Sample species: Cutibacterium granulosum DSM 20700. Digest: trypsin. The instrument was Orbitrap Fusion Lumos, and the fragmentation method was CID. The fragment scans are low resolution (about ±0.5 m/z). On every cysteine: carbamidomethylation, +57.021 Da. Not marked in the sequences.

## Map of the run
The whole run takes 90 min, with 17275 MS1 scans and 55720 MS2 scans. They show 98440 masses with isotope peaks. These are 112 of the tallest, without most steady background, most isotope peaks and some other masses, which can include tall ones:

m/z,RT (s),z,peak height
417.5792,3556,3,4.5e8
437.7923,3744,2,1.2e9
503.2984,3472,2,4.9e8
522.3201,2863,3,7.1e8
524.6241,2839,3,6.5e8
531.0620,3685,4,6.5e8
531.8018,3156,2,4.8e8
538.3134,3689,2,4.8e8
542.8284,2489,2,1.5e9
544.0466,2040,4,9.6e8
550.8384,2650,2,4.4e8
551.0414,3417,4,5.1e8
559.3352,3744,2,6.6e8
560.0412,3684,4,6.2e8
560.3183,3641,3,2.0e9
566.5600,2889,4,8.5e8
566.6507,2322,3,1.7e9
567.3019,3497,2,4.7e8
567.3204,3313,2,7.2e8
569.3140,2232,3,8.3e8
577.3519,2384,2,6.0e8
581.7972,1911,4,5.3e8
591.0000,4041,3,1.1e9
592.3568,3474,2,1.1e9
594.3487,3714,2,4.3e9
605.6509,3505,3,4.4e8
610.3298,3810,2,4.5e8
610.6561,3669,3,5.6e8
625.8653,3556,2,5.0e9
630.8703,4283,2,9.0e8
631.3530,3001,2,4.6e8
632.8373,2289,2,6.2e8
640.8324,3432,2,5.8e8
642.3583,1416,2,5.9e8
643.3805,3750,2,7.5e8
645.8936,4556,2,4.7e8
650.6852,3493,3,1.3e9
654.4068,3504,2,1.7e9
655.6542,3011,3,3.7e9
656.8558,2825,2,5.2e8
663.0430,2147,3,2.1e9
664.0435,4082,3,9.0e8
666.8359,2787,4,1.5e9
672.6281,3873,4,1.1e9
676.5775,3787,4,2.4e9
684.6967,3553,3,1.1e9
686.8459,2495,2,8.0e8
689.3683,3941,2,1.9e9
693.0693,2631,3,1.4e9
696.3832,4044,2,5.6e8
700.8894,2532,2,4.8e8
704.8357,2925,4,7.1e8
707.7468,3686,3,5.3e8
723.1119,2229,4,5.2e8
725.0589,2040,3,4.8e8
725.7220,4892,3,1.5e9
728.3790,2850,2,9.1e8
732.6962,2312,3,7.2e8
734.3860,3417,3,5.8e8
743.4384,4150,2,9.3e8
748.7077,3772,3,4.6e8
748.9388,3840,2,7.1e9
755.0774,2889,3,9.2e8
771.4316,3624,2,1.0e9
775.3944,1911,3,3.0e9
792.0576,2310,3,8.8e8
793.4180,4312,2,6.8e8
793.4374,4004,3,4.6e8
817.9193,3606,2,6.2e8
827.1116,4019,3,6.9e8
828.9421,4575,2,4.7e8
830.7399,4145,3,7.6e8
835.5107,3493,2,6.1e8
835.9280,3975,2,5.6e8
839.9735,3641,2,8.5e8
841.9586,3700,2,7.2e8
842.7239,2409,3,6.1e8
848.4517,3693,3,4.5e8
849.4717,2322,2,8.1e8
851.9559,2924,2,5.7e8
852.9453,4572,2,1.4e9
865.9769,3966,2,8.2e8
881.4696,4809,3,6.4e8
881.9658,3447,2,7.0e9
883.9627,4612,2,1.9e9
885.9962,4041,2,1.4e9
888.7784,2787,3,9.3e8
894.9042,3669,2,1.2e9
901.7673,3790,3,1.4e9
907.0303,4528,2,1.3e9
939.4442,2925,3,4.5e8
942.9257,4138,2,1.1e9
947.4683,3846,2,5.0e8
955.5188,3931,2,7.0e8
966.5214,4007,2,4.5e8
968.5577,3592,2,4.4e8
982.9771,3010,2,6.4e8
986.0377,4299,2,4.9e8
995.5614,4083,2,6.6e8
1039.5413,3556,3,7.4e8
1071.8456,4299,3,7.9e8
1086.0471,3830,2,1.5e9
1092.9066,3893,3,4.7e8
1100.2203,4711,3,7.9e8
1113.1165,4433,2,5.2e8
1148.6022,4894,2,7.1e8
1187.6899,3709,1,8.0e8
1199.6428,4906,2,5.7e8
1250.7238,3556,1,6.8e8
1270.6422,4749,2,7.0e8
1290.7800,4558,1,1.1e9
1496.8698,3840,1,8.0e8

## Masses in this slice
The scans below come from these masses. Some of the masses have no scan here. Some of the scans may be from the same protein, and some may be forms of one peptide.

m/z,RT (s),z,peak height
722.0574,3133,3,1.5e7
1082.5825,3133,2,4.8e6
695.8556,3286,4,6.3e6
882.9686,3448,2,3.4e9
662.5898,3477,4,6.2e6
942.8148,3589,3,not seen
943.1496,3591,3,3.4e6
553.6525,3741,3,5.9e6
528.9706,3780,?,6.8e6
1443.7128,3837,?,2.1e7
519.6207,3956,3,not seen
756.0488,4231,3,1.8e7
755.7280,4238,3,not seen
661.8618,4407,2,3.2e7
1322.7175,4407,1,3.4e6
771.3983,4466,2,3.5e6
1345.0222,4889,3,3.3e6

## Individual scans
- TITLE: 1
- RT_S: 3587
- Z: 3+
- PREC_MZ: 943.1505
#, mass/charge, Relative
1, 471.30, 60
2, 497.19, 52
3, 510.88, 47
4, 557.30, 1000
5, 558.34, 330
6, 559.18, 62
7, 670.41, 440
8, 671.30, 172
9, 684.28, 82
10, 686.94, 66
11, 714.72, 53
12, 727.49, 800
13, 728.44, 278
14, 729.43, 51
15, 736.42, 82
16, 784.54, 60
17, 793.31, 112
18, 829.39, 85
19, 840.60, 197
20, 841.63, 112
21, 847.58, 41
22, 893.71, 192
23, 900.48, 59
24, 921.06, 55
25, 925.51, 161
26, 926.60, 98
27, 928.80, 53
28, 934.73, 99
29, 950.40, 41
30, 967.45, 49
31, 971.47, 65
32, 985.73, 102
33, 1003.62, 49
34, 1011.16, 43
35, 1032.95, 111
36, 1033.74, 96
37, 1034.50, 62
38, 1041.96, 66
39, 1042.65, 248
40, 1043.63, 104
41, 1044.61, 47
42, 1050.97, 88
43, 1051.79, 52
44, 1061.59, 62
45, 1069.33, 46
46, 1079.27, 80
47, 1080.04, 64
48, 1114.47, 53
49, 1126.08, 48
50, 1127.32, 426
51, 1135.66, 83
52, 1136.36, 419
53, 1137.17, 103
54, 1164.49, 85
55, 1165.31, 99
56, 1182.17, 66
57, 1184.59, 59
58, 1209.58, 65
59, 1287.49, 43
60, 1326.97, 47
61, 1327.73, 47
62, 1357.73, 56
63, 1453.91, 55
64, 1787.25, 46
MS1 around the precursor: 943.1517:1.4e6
Peptide: IAAYHVQ[Deamidated]DSGLDTVDAQTTLGLPVDAR, 55%; or IAAYHVQDSGLDTVDAQTTLGLPVDAR at M+1, 30%
Deamidation and a 13C precursor both add about 1 Da.
Protein: GTP cyclohydrolase-2 (ribA, U1GDF0)
Labelled peaks for the leading candidate: 557.30 [y5] | 727.49 [y7] | 670.41 [y6] | 1127.32 [b22-H2O++] | 1136.36 [b22++] | 558.34 [y5 M+1] | 1042.65 [y10] | 840.60 [y8] | 893.71 [b17++] | 671.30 [y6 M+1] | 841.63 [y8 M+1] | 985.73 [b19-H2O++] | 1050.97 [b20++] | 829.39 [b16++] | 736.42 [b14++] | 686.94 [b13++] | 784.54 [b7] | 471.30 [y9++] | 1184.59 [b23++] | 1357.73 [y26++]

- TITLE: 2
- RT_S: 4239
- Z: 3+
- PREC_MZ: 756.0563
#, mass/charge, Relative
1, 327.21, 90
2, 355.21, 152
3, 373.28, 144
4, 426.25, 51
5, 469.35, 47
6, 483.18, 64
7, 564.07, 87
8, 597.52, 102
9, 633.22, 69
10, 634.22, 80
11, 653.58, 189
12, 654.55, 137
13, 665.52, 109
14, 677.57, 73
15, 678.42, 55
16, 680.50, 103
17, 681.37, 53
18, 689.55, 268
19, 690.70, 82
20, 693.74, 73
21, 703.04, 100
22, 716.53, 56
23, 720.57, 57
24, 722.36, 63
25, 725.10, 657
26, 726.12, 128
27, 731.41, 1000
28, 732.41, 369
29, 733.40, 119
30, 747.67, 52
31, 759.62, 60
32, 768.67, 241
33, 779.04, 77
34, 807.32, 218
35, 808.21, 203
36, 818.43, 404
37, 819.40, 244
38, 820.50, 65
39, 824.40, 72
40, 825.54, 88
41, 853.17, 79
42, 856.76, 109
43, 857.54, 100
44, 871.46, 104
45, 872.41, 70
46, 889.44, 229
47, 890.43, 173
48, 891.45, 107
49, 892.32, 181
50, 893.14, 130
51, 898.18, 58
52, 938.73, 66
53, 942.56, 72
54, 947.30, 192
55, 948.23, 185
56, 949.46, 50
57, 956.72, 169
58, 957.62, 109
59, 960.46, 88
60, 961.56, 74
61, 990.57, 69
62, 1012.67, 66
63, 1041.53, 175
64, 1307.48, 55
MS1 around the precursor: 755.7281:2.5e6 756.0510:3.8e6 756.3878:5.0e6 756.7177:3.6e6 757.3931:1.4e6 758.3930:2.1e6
Peptide: GWGPFVSAASLGMDAVHPIPTR, 75%
Protein: D-lactate dehydrogenase (cytochrome) (L860_02020, A0A9X5LV01), if the peptide is right
Labelled peaks: 731.41 [b7] | 732.41 [b7 M+1] | 768.67 [y15++] | 947.30 [b19++] | 355.21 [y3-H2O] | 373.28 [y3] | 597.52 [y11++] | 960.46 [b10] | 942.56 [b10-H2O] | 720.57 [y6] | 469.35 [y4-NH3]

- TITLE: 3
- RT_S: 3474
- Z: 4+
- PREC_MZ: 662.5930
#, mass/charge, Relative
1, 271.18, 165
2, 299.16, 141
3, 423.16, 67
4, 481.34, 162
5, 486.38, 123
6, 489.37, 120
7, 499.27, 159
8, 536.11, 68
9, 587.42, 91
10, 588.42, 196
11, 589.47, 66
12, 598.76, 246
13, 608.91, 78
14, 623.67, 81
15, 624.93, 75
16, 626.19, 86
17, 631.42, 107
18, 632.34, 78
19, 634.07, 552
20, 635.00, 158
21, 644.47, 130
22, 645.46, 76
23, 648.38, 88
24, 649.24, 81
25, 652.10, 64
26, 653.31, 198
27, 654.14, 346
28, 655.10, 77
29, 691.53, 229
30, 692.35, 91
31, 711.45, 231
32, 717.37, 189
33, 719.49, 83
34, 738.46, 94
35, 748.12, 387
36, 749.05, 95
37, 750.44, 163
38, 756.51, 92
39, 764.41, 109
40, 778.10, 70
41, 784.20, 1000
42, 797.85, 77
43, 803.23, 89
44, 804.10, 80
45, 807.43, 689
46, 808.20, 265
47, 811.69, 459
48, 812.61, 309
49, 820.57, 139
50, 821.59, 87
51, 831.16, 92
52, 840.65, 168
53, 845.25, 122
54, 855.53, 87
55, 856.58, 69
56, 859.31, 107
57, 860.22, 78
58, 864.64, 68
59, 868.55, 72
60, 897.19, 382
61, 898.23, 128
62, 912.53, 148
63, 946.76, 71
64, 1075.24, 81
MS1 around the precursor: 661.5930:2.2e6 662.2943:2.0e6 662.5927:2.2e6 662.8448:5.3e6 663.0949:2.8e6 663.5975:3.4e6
Peptide: AGGITVEQVGLQIDPHTHDIDYLR, 99%
Protein: GTP cyclohydrolase-2 (ribA, U1GDF0)
Labelled peaks: 784.20 [y20+++] | 634.07 [b13++] | 811.69 [y13++] | 748.12 [y12++] | 897.19 [y15++] | 691.53 [b14++ or y11++] | 717.37 [y18+++] | 840.65 [y22+++] | 271.18 [y2-NH3 or a4] | 481.34 [b6-H2O] | 499.27 [b6] | 912.53 [b10] | 299.16 [b4] | 738.46 [b8-H2O] | 756.51 [b8] | 855.53 [b9] | 1075.24 [y18++] | 868.55 [y14++] | 946.76 [y16++]

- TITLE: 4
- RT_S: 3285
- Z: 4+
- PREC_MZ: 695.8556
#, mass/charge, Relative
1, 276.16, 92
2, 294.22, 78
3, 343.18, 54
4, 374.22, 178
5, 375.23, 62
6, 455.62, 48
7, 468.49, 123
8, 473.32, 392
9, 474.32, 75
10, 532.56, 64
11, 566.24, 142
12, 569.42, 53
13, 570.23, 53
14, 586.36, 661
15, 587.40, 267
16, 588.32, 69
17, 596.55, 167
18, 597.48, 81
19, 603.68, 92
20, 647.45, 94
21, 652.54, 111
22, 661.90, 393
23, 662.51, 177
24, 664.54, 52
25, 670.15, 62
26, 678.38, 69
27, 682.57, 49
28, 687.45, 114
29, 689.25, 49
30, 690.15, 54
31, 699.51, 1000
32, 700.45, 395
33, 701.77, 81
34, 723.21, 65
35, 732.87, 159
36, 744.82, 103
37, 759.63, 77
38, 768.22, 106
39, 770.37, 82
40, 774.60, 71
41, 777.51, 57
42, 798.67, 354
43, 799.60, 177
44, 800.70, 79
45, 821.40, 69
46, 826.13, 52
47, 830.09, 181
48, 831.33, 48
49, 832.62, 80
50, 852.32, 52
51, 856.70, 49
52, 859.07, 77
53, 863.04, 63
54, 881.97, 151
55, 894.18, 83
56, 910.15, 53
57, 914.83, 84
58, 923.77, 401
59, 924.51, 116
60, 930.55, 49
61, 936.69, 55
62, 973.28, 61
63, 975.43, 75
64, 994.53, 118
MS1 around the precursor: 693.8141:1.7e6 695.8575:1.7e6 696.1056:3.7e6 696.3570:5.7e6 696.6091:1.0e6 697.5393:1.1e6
Peptide: HGVFTMTGYHDQLTGAEHVLLVAQR, 99%
Protein: GTP cyclohydrolase-2 (ribA, U1GDF0)
Labelled peaks: 699.51 [y6] | 586.36 [y5] | 923.77 [b17++] | 700.45 [y6 M+1] | 661.90 [b18+++] | 473.32 [y4] | 798.67 [y7] | 587.40 [y5 M+1] | 830.09 [y22+++] | 374.22 [y3] | 799.60 [y7 M+1] | 596.55 [y16+++] | 881.97 [y24+++] | 566.24 [b10++] | 468.49 [y8++] | 994.53 [b9] | 768.22 [y14++] | 744.82 [b13++] | 647.45 [y12++] | 276.16 [b3-H2O] | 894.18 [y16++] | 770.37 [b21+++] | 294.22 [b3] | 859.07 [b16++] | 474.32 [y4 M+1] | 375.23 [y3 M+1] | 569.42 [y5-NH3]

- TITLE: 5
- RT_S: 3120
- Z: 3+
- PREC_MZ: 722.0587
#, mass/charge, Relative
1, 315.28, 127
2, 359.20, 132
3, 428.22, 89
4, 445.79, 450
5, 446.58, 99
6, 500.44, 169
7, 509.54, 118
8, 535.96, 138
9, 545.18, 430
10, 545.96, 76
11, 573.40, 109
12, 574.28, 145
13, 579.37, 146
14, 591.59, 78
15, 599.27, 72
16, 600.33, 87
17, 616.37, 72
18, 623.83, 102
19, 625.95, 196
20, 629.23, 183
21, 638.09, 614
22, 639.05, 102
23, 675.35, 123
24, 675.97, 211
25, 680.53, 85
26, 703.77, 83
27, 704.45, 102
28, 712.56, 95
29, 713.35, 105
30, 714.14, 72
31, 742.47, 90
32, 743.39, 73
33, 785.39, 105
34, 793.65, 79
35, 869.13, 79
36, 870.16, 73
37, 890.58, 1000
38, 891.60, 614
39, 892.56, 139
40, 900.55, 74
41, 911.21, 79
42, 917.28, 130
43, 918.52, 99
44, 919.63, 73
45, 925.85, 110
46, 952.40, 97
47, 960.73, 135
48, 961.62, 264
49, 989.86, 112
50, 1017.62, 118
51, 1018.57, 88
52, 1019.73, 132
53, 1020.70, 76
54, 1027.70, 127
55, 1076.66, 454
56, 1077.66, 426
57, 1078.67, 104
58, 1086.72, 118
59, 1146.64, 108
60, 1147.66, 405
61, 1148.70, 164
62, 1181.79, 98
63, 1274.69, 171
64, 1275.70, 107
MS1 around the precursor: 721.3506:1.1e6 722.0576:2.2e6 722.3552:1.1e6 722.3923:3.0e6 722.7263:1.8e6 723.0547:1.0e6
Peptide: TIKFPETTVAGEPITTYAPK, 99%
Protein: Chromosome partitioning protein (H641_02513, U1GHV5)
Labelled peaks: 890.58 [y8] | 638.09 [b12++] | 891.60 [y8 M+1] | 1076.66 [y10] | 445.79 [y8++] | 545.18 [b10++] | 1147.66 [y11] | 1274.69 [b12] | 1148.70 [y11 M+1] | 579.37 [y5] | 574.28 [y11++] | 535.96 [b10-H2O++] | 1019.73 [y9] | 315.28 [y3] | 509.54 [b9++] | 1017.62 [b9] | 925.85 [b17++] | 573.40 [b11++] | 1275.70 [b12 M+1] | 623.83 [y12++] | 1018.57 [b9 M+1] | 680.53 [y6] | 1020.70 [y9 M+1] | 900.55 [b8-H2O]

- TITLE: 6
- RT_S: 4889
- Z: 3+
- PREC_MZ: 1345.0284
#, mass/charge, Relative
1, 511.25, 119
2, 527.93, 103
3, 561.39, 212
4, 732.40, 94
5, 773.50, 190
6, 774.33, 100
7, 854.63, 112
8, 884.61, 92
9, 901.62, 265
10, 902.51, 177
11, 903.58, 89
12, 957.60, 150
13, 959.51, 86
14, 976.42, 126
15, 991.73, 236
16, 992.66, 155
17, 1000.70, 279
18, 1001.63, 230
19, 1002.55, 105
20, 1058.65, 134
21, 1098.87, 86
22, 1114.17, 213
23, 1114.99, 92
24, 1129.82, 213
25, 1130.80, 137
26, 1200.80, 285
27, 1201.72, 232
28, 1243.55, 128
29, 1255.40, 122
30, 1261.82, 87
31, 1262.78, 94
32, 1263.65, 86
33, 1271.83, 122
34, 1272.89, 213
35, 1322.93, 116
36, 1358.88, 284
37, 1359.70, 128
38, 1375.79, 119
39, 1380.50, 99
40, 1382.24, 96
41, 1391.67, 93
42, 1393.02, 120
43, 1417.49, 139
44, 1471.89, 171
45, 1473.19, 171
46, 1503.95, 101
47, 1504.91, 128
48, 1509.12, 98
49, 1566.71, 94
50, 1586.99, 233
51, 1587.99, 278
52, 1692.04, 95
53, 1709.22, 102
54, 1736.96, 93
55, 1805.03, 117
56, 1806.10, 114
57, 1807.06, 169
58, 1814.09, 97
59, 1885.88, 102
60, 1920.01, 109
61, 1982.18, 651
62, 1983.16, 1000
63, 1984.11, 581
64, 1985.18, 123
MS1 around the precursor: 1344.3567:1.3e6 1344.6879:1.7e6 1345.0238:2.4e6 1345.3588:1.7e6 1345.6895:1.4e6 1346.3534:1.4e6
Peptide: QGDPHDVITDTVIEGMDLLPANIDLSAAEVQLVSEVAR at M+2, 85%
Protein: Chromosome partitioning protein (H641_02513, U1GHV5)
Labelled peaks: 1982.18 [y19] | 1200.80 [y11] | 1358.88 [y13] | 1000.70 [y9] | 1587.99 [y15 M+1] | 901.62 [y8] | 991.73 [y19++] | 1586.99 [y15] | 1201.72 [y11 M+1] | 1129.82 [y10] | 561.39 [y5] | 773.50 [y7] | 902.51 [y8 M+1] | 1471.89 [y14] | 1130.80 [y10 M+1] | 1359.70 [y13 M+1] | 1271.83 [y12] | 1920.01 [b18-NH3 or b37-H2O++] | 774.33 [y7 M+1] | 1814.09 [y17] | 732.40 [b7-NH3] | 1391.67 [b13] | 884.61 [y8-NH3]

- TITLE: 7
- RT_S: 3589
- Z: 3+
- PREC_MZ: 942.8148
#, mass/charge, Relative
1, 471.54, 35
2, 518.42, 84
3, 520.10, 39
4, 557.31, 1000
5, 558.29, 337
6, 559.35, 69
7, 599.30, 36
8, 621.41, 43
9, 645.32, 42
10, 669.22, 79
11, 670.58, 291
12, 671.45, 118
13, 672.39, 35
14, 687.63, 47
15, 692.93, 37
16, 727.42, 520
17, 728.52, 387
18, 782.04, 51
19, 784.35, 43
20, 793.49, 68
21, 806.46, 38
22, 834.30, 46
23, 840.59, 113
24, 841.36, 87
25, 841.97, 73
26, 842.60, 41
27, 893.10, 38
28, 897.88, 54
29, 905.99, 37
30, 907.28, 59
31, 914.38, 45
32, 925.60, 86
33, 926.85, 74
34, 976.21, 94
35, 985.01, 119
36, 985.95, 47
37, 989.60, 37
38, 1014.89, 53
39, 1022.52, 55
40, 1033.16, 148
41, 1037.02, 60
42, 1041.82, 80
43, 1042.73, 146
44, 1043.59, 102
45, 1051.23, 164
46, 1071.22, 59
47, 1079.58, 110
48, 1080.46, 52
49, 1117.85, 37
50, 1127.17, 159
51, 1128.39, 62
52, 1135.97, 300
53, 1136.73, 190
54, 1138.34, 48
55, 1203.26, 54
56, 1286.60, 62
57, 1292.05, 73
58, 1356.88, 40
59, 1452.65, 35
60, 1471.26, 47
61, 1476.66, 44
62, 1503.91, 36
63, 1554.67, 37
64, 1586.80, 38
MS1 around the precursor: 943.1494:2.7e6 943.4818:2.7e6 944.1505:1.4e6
Peptide: IAAYHVQDSGLDTVDAQTTLGLPVDAR, 99%
Protein: GTP cyclohydrolase-2 (ribA, U1GDF0)
Labelled peaks: 557.31 [y5] | 727.42 [y7] | 558.29 [y5 M+1] | 1135.97 [b22++ or y22++] | 670.58 [y6] | 1042.73 [y10 or b10] | 985.01 [b19-H2O++] | 671.45 [y6 M+1] | 840.59 [y8] | 1041.82 [b20-H2O++] | 793.49 [b15++] | 1022.52 [y20++] | 621.41 [y12++] | 1356.88 [y13] | 471.54 [y9++]

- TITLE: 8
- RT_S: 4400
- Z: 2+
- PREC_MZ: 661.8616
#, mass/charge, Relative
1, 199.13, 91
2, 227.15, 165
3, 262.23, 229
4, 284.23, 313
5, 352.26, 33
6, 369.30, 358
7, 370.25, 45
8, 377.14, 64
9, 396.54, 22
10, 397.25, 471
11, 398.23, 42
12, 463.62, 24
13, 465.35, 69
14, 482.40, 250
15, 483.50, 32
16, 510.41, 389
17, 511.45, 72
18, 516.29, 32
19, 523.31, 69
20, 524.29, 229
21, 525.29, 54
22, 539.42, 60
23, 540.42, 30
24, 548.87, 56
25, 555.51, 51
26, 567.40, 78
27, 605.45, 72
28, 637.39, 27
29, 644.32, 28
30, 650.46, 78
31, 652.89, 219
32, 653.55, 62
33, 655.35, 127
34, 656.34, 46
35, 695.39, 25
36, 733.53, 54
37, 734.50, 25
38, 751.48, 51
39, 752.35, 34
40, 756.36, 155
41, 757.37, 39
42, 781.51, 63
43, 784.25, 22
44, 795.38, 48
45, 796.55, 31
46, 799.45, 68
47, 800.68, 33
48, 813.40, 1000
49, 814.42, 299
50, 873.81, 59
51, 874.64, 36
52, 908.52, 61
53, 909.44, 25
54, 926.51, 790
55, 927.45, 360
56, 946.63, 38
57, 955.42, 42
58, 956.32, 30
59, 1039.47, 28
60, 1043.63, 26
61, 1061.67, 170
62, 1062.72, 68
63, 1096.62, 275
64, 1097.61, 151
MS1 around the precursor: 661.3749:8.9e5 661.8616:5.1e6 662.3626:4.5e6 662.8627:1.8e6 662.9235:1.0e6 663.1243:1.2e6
Peptide: ILGILGTMFDSR, 99%
Protein: Chromosome partitioning protein (H641_02513, U1GHV5)
Labelled peaks: 813.40 [y7] | 926.51 [y8] | 397.25 [b4] | 510.41 [b5] | 927.45 [y8 M+1] | 369.30 [a4] | 284.23 [b3] | 814.42 [y7 M+1] | 1096.62 [y10] | 482.40 [a5] | 262.23 [y2] | 524.29 [y4] | 652.89 [precursor-H2O++] | 1061.67 [b10] | 227.15 [b2] | 756.36 [y6] | 1097.61 [y10 M+1] | 655.35 [y5] | 199.13 [a2] | 650.46 [b7-H2O] | 567.40 [b6] | 511.45 [b5 M+1] | 605.45 [y11++] | 1062.72 [b10 M+1] | 799.45 [b8] | 377.14 [y3] | 781.51 [b8-H2O] | 908.52 [y8-H2O] | 539.42 [a6] | 548.87 [y10++] | 525.29 [y4 M+1] | 795.38 [y7-H2O] | 656.34 [y5 M+1] | 398.23 [b4 M+1] | 757.37 [y6 M+1] | 946.63 [b9] | 796.55 [y7-H2O M+1] | 1039.47 [y9] | 637.39 [y5-H2O] | 1043.63 [b10-H2O]

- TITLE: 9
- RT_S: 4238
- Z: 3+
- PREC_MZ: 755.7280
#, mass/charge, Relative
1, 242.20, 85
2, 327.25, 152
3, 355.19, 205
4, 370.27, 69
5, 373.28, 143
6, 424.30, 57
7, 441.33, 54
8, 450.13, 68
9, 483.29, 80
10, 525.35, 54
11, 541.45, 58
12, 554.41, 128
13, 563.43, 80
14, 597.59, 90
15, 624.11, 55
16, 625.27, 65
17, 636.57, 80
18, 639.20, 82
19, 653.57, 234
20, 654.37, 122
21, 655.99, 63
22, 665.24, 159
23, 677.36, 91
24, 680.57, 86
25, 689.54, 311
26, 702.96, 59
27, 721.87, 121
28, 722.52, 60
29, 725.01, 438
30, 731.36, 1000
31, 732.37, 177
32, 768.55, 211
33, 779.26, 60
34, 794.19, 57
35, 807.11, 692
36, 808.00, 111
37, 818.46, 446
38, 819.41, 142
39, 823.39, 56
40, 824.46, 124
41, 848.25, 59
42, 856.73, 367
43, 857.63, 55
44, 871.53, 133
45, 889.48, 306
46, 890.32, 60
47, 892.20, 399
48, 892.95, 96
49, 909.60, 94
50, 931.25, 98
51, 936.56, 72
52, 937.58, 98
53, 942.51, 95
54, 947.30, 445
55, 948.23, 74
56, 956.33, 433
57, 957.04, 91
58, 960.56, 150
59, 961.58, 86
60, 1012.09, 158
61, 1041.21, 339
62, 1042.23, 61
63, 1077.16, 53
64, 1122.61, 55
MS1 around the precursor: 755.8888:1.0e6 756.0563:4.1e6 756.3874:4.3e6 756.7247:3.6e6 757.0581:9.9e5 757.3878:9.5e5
Peptide: LAGLQAVGLIGEIVHDDGTCAR, 99%
Protein: GTP cyclohydrolase-2 (ribA, U1GDF0)
Labelled peaks: 807.11 [y15++] | 956.33 [y18++] | 892.20 [y17++] | 856.73 [y16++] | 1041.21 [y20++] | 653.57 [b7] | 355.19 [b4] | 665.24 [y12++] | 327.25 [a4 or b7++] | 554.41 [b6] | 721.87 [y13++] | 242.20 [b3] | 636.57 [b7-NH3 or y11++] | 483.29 [b5] | 936.56 [b10] | 823.39 [b9] | 1122.61 [b12]

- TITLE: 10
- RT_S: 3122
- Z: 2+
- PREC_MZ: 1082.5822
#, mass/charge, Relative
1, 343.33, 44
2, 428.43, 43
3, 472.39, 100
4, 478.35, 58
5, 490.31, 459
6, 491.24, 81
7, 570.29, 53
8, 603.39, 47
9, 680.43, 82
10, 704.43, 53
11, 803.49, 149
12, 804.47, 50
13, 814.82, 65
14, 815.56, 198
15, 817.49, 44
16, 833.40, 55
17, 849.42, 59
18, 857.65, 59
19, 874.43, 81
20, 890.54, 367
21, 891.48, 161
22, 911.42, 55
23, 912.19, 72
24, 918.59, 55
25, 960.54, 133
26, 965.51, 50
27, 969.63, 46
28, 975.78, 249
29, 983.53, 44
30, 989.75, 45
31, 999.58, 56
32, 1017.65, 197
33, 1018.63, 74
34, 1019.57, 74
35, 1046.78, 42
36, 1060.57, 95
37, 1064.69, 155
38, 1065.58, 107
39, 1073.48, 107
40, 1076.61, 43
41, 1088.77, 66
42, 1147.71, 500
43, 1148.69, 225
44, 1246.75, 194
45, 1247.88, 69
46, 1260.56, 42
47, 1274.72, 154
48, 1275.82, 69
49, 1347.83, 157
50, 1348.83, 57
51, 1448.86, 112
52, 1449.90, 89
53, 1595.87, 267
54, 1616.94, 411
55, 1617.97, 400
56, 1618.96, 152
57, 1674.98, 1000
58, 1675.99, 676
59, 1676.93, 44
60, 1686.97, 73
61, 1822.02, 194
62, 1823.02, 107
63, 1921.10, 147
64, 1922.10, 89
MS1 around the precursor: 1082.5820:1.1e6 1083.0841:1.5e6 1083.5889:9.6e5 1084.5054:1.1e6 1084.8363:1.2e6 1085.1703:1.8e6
Same neutral mass as scan 5, in a different charge state and at about the same time. The peaks in common include that scan's b9, b12, y6, y8, y9, y10 and y11.
Peptide: TIKFPETTVAGEPITTYAPK, 99%
Protein: Chromosome partitioning protein (H641_02513, U1GHV5)
Labelled peaks: 1674.98 [y16] | 1675.99 [y16 M+1] | 1147.71 [y11] | 490.31 [b4] | 890.54 [y8] | 975.78 [y18++] | 1148.69 [y11 M+1] | 1017.65 [b9] | 1246.75 [y12] | 1822.02 [y17] | 891.48 [y8 M+1] | 1347.83 [y13] | 1274.72 [b12] | 1921.10 [b18] | 1448.86 [y14] | 1823.02 [y17 M+1] | 1073.48 [precursor-H2O++] | 472.39 [b4-H2O] | 1449.90 [y14 M+1] | 1922.10 [b18 M+1] | 680.43 [y6] | 491.24 [b4 M+1] | 1019.57 [y9] | 1018.63 [b9 M+1] | 1686.97 [b16] | 1247.88 [y12 M+1] | 1275.82 [b12 M+1] | 1088.77 [b10] | 478.35 [y4] | 1348.83 [y13 M+1] | 999.58 [b9-H2O] | 918.59 [b8] | 570.29 [b5-NH3] | 989.75 [a9] | 817.49 [b7] | 343.33 [b3] | 1076.61 [y10]

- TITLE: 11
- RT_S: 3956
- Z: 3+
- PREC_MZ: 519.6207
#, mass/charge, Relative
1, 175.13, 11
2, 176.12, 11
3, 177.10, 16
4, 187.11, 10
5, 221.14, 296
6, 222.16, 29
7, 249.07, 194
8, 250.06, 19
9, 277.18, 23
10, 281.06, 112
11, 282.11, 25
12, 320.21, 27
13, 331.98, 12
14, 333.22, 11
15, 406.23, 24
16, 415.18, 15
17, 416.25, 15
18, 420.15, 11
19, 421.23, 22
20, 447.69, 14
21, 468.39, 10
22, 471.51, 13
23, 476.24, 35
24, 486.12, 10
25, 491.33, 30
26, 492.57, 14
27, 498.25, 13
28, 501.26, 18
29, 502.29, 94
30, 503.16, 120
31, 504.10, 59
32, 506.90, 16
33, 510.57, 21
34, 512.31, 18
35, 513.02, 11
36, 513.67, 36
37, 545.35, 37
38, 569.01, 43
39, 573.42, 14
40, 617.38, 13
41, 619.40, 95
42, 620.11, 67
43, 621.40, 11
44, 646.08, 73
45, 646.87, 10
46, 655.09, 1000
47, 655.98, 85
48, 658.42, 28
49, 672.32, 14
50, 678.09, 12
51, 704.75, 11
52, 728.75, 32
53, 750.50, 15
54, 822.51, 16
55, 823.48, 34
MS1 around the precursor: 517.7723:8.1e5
Peptide: TFATIEHVLEQLR, 99%
Protein: GTP cyclohydrolase-2 (ribA, U1GDF0)
Labelled peaks: 655.09 [y11++] | 221.14 [a2] | 249.07 [b2] | 503.16 [y8-H2O++] | 619.40 [y10++] | 646.08 [y11-H2O++] | 569.01 [y9++] | 545.35 [y4] | 513.67 [precursor-H2O+++] | 658.42 [y5] | 320.21 [b3] | 421.23 [b4]

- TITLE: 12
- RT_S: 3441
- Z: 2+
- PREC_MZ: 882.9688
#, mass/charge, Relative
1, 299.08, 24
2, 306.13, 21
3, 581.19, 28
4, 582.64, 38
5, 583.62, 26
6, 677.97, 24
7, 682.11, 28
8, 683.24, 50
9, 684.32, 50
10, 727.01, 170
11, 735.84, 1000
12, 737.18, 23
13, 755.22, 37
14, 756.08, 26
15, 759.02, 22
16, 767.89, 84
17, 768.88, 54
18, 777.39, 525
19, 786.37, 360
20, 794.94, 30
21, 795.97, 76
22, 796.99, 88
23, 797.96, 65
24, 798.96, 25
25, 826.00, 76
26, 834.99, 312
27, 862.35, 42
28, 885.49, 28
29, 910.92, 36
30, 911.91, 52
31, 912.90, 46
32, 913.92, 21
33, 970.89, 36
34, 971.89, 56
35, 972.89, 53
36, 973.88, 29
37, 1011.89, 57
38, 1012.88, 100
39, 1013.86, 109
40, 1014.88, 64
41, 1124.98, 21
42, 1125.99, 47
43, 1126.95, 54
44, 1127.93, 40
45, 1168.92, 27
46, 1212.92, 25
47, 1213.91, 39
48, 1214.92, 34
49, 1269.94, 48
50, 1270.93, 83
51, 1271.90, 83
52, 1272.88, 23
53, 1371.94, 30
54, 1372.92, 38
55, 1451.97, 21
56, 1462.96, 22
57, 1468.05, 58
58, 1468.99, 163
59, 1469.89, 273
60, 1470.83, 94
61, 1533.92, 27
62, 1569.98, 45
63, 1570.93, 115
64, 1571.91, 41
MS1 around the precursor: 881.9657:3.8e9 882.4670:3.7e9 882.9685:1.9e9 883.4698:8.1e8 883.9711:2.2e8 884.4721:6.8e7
Peptide: unassigned

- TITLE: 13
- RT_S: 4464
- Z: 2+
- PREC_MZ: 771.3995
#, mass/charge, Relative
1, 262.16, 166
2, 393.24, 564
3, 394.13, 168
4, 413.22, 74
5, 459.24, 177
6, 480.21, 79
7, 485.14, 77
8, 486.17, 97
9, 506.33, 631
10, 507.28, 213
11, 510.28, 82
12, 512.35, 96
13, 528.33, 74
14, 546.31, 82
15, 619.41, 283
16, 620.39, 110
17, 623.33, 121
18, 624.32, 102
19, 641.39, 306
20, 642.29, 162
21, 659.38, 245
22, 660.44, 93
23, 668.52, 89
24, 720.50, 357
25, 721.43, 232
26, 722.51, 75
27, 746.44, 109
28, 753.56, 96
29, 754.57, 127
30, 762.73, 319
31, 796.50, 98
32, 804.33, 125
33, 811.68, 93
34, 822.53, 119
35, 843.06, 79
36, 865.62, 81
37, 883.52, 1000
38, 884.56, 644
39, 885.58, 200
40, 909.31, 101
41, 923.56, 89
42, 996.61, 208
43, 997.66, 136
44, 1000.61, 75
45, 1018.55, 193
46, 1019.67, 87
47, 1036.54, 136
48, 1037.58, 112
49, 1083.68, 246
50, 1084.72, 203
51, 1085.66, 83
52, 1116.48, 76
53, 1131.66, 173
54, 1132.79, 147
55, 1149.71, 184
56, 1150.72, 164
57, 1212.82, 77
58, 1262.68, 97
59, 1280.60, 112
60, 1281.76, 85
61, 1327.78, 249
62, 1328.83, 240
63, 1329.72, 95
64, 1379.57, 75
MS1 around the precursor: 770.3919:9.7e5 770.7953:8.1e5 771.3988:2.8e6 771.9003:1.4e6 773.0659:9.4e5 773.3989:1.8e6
Peptide: TLDESIYTLLMSR, 99%
Protein: Chromosome partitioning protein (H641_02513, U1GHV5)
Labelled peaks: 883.52 [y7] | 884.56 [y7 M+1] | 506.33 [y4] | 393.24 [y3] | 720.50 [y6] | 762.73 [precursor-H2O++] | 641.39 [b6-H2O] | 619.41 [y5] | 1327.78 [y11] | 1083.68 [y9] | 659.38 [b6] | 1328.83 [y11 M+1] | 507.28 [y4 M+1] | 996.61 [y8] | 1084.72 [y9 M+1] | 1018.55 [b9-H2O] | 1149.71 [b10] | 459.24 [b4] | 1131.66 [b10-H2O] | 394.13 [y3 M+1] | 262.16 [y2] | 1150.72 [b10 M+1] | 642.29 [b6-H2O M+1] | 1132.79 [b10-H2O M+1] | 1036.54 [b9] | 997.66 [y8 M+1] | 804.33 [b7-H2O] | 822.53 [b7] | 1280.60 [b11] | 1037.58 [b9 M+1] | 620.39 [y5 M+1] | 1262.68 [b11-H2O] | 660.44 [b6 M+1] | 923.56 [b8] | 1019.67 [b9-H2O M+1] | 1281.76 [b11 M+1] | 546.31 [b5] | 1212.82 [y10] | 528.33 [b5-H2O]

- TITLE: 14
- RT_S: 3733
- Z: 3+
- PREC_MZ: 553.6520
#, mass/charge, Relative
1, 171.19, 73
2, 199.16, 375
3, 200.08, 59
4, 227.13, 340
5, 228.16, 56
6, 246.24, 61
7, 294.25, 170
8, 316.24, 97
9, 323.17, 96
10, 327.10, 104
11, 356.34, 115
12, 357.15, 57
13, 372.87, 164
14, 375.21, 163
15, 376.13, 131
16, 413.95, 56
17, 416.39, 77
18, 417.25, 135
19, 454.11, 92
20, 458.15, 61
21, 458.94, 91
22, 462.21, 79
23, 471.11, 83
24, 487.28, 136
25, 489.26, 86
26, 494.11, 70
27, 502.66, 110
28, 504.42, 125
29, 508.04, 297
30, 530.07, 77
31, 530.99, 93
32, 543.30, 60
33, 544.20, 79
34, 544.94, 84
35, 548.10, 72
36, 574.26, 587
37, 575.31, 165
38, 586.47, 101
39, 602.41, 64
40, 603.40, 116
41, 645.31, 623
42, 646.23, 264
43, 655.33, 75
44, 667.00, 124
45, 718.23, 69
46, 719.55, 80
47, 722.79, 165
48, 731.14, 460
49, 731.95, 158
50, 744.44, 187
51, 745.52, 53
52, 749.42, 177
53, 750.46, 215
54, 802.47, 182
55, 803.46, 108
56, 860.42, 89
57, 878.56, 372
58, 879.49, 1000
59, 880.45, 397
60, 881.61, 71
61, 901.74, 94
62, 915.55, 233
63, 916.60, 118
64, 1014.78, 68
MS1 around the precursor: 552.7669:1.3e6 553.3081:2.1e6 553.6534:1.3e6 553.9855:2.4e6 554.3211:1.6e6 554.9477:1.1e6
Peptide: unknown

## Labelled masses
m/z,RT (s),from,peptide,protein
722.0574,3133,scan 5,TIKFPETTVAGEPITTYAPK,Chromosome partitioning protein (U1GHV5)
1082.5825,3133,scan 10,TIKFPETTVAGEPITTYAPK,Chromosome partitioning protein (U1GHV5)
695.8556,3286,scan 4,HGVFTMTGYHDQLTGAEHVLLVAQR,ribA
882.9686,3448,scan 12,unknown,-
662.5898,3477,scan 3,AGGITVEQVGLQIDPHTHDIDYLR,ribA
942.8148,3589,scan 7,IAAYHVQDSGLDTVDAQTTLGLPVDAR,ribA
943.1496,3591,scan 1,IAAYHVQ[Deamidated]DSGLDTVDAQTTLGLPVDAR (uncertain),ribA
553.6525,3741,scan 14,unknown,-
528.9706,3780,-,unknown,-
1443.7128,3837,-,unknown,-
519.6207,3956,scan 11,TFATIEHVLEQLR,ribA
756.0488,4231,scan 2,GWGPFVSAASLGMDAVHPIPTR (uncertain),"D-lactate dehydrogenase (cytochrome) (A0A9X5LV01), if the peptide is right"
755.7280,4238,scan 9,LAGLQAVGLIGEIVHDDGTCAR,ribA
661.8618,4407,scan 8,ILGILGTMFDSR,Chromosome partitioning protein (U1GHV5)
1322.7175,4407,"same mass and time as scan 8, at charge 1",ILGILGTMFDSR,Chromosome partitioning protein (U1GHV5)
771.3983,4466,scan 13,TLDESIYTLLMSR,Chromosome partitioning protein (U1GHV5)
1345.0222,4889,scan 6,QGDPHDVITDTVIEGMDLLPANIDLSAAEVQLVSEVAR at M+2,Chromosome partitioning protein (U1GHV5)

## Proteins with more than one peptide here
- Scans 1, 3, 4, 7, 9 and 11: 5 peptides of GTP cyclohydrolase-2 (ribA, U1GDF0). These scans cover residues 2-14, 152-173, 229-253, 317-343 and 375-398 of its 439 residues.
- Scans 5, 6, 8, 10 and 13: 4 peptides of Chromosome partitioning protein (H641_02513, U1GHV5). These scans cover residues 104-154, 228-239 and 266-285 of its 307 residues.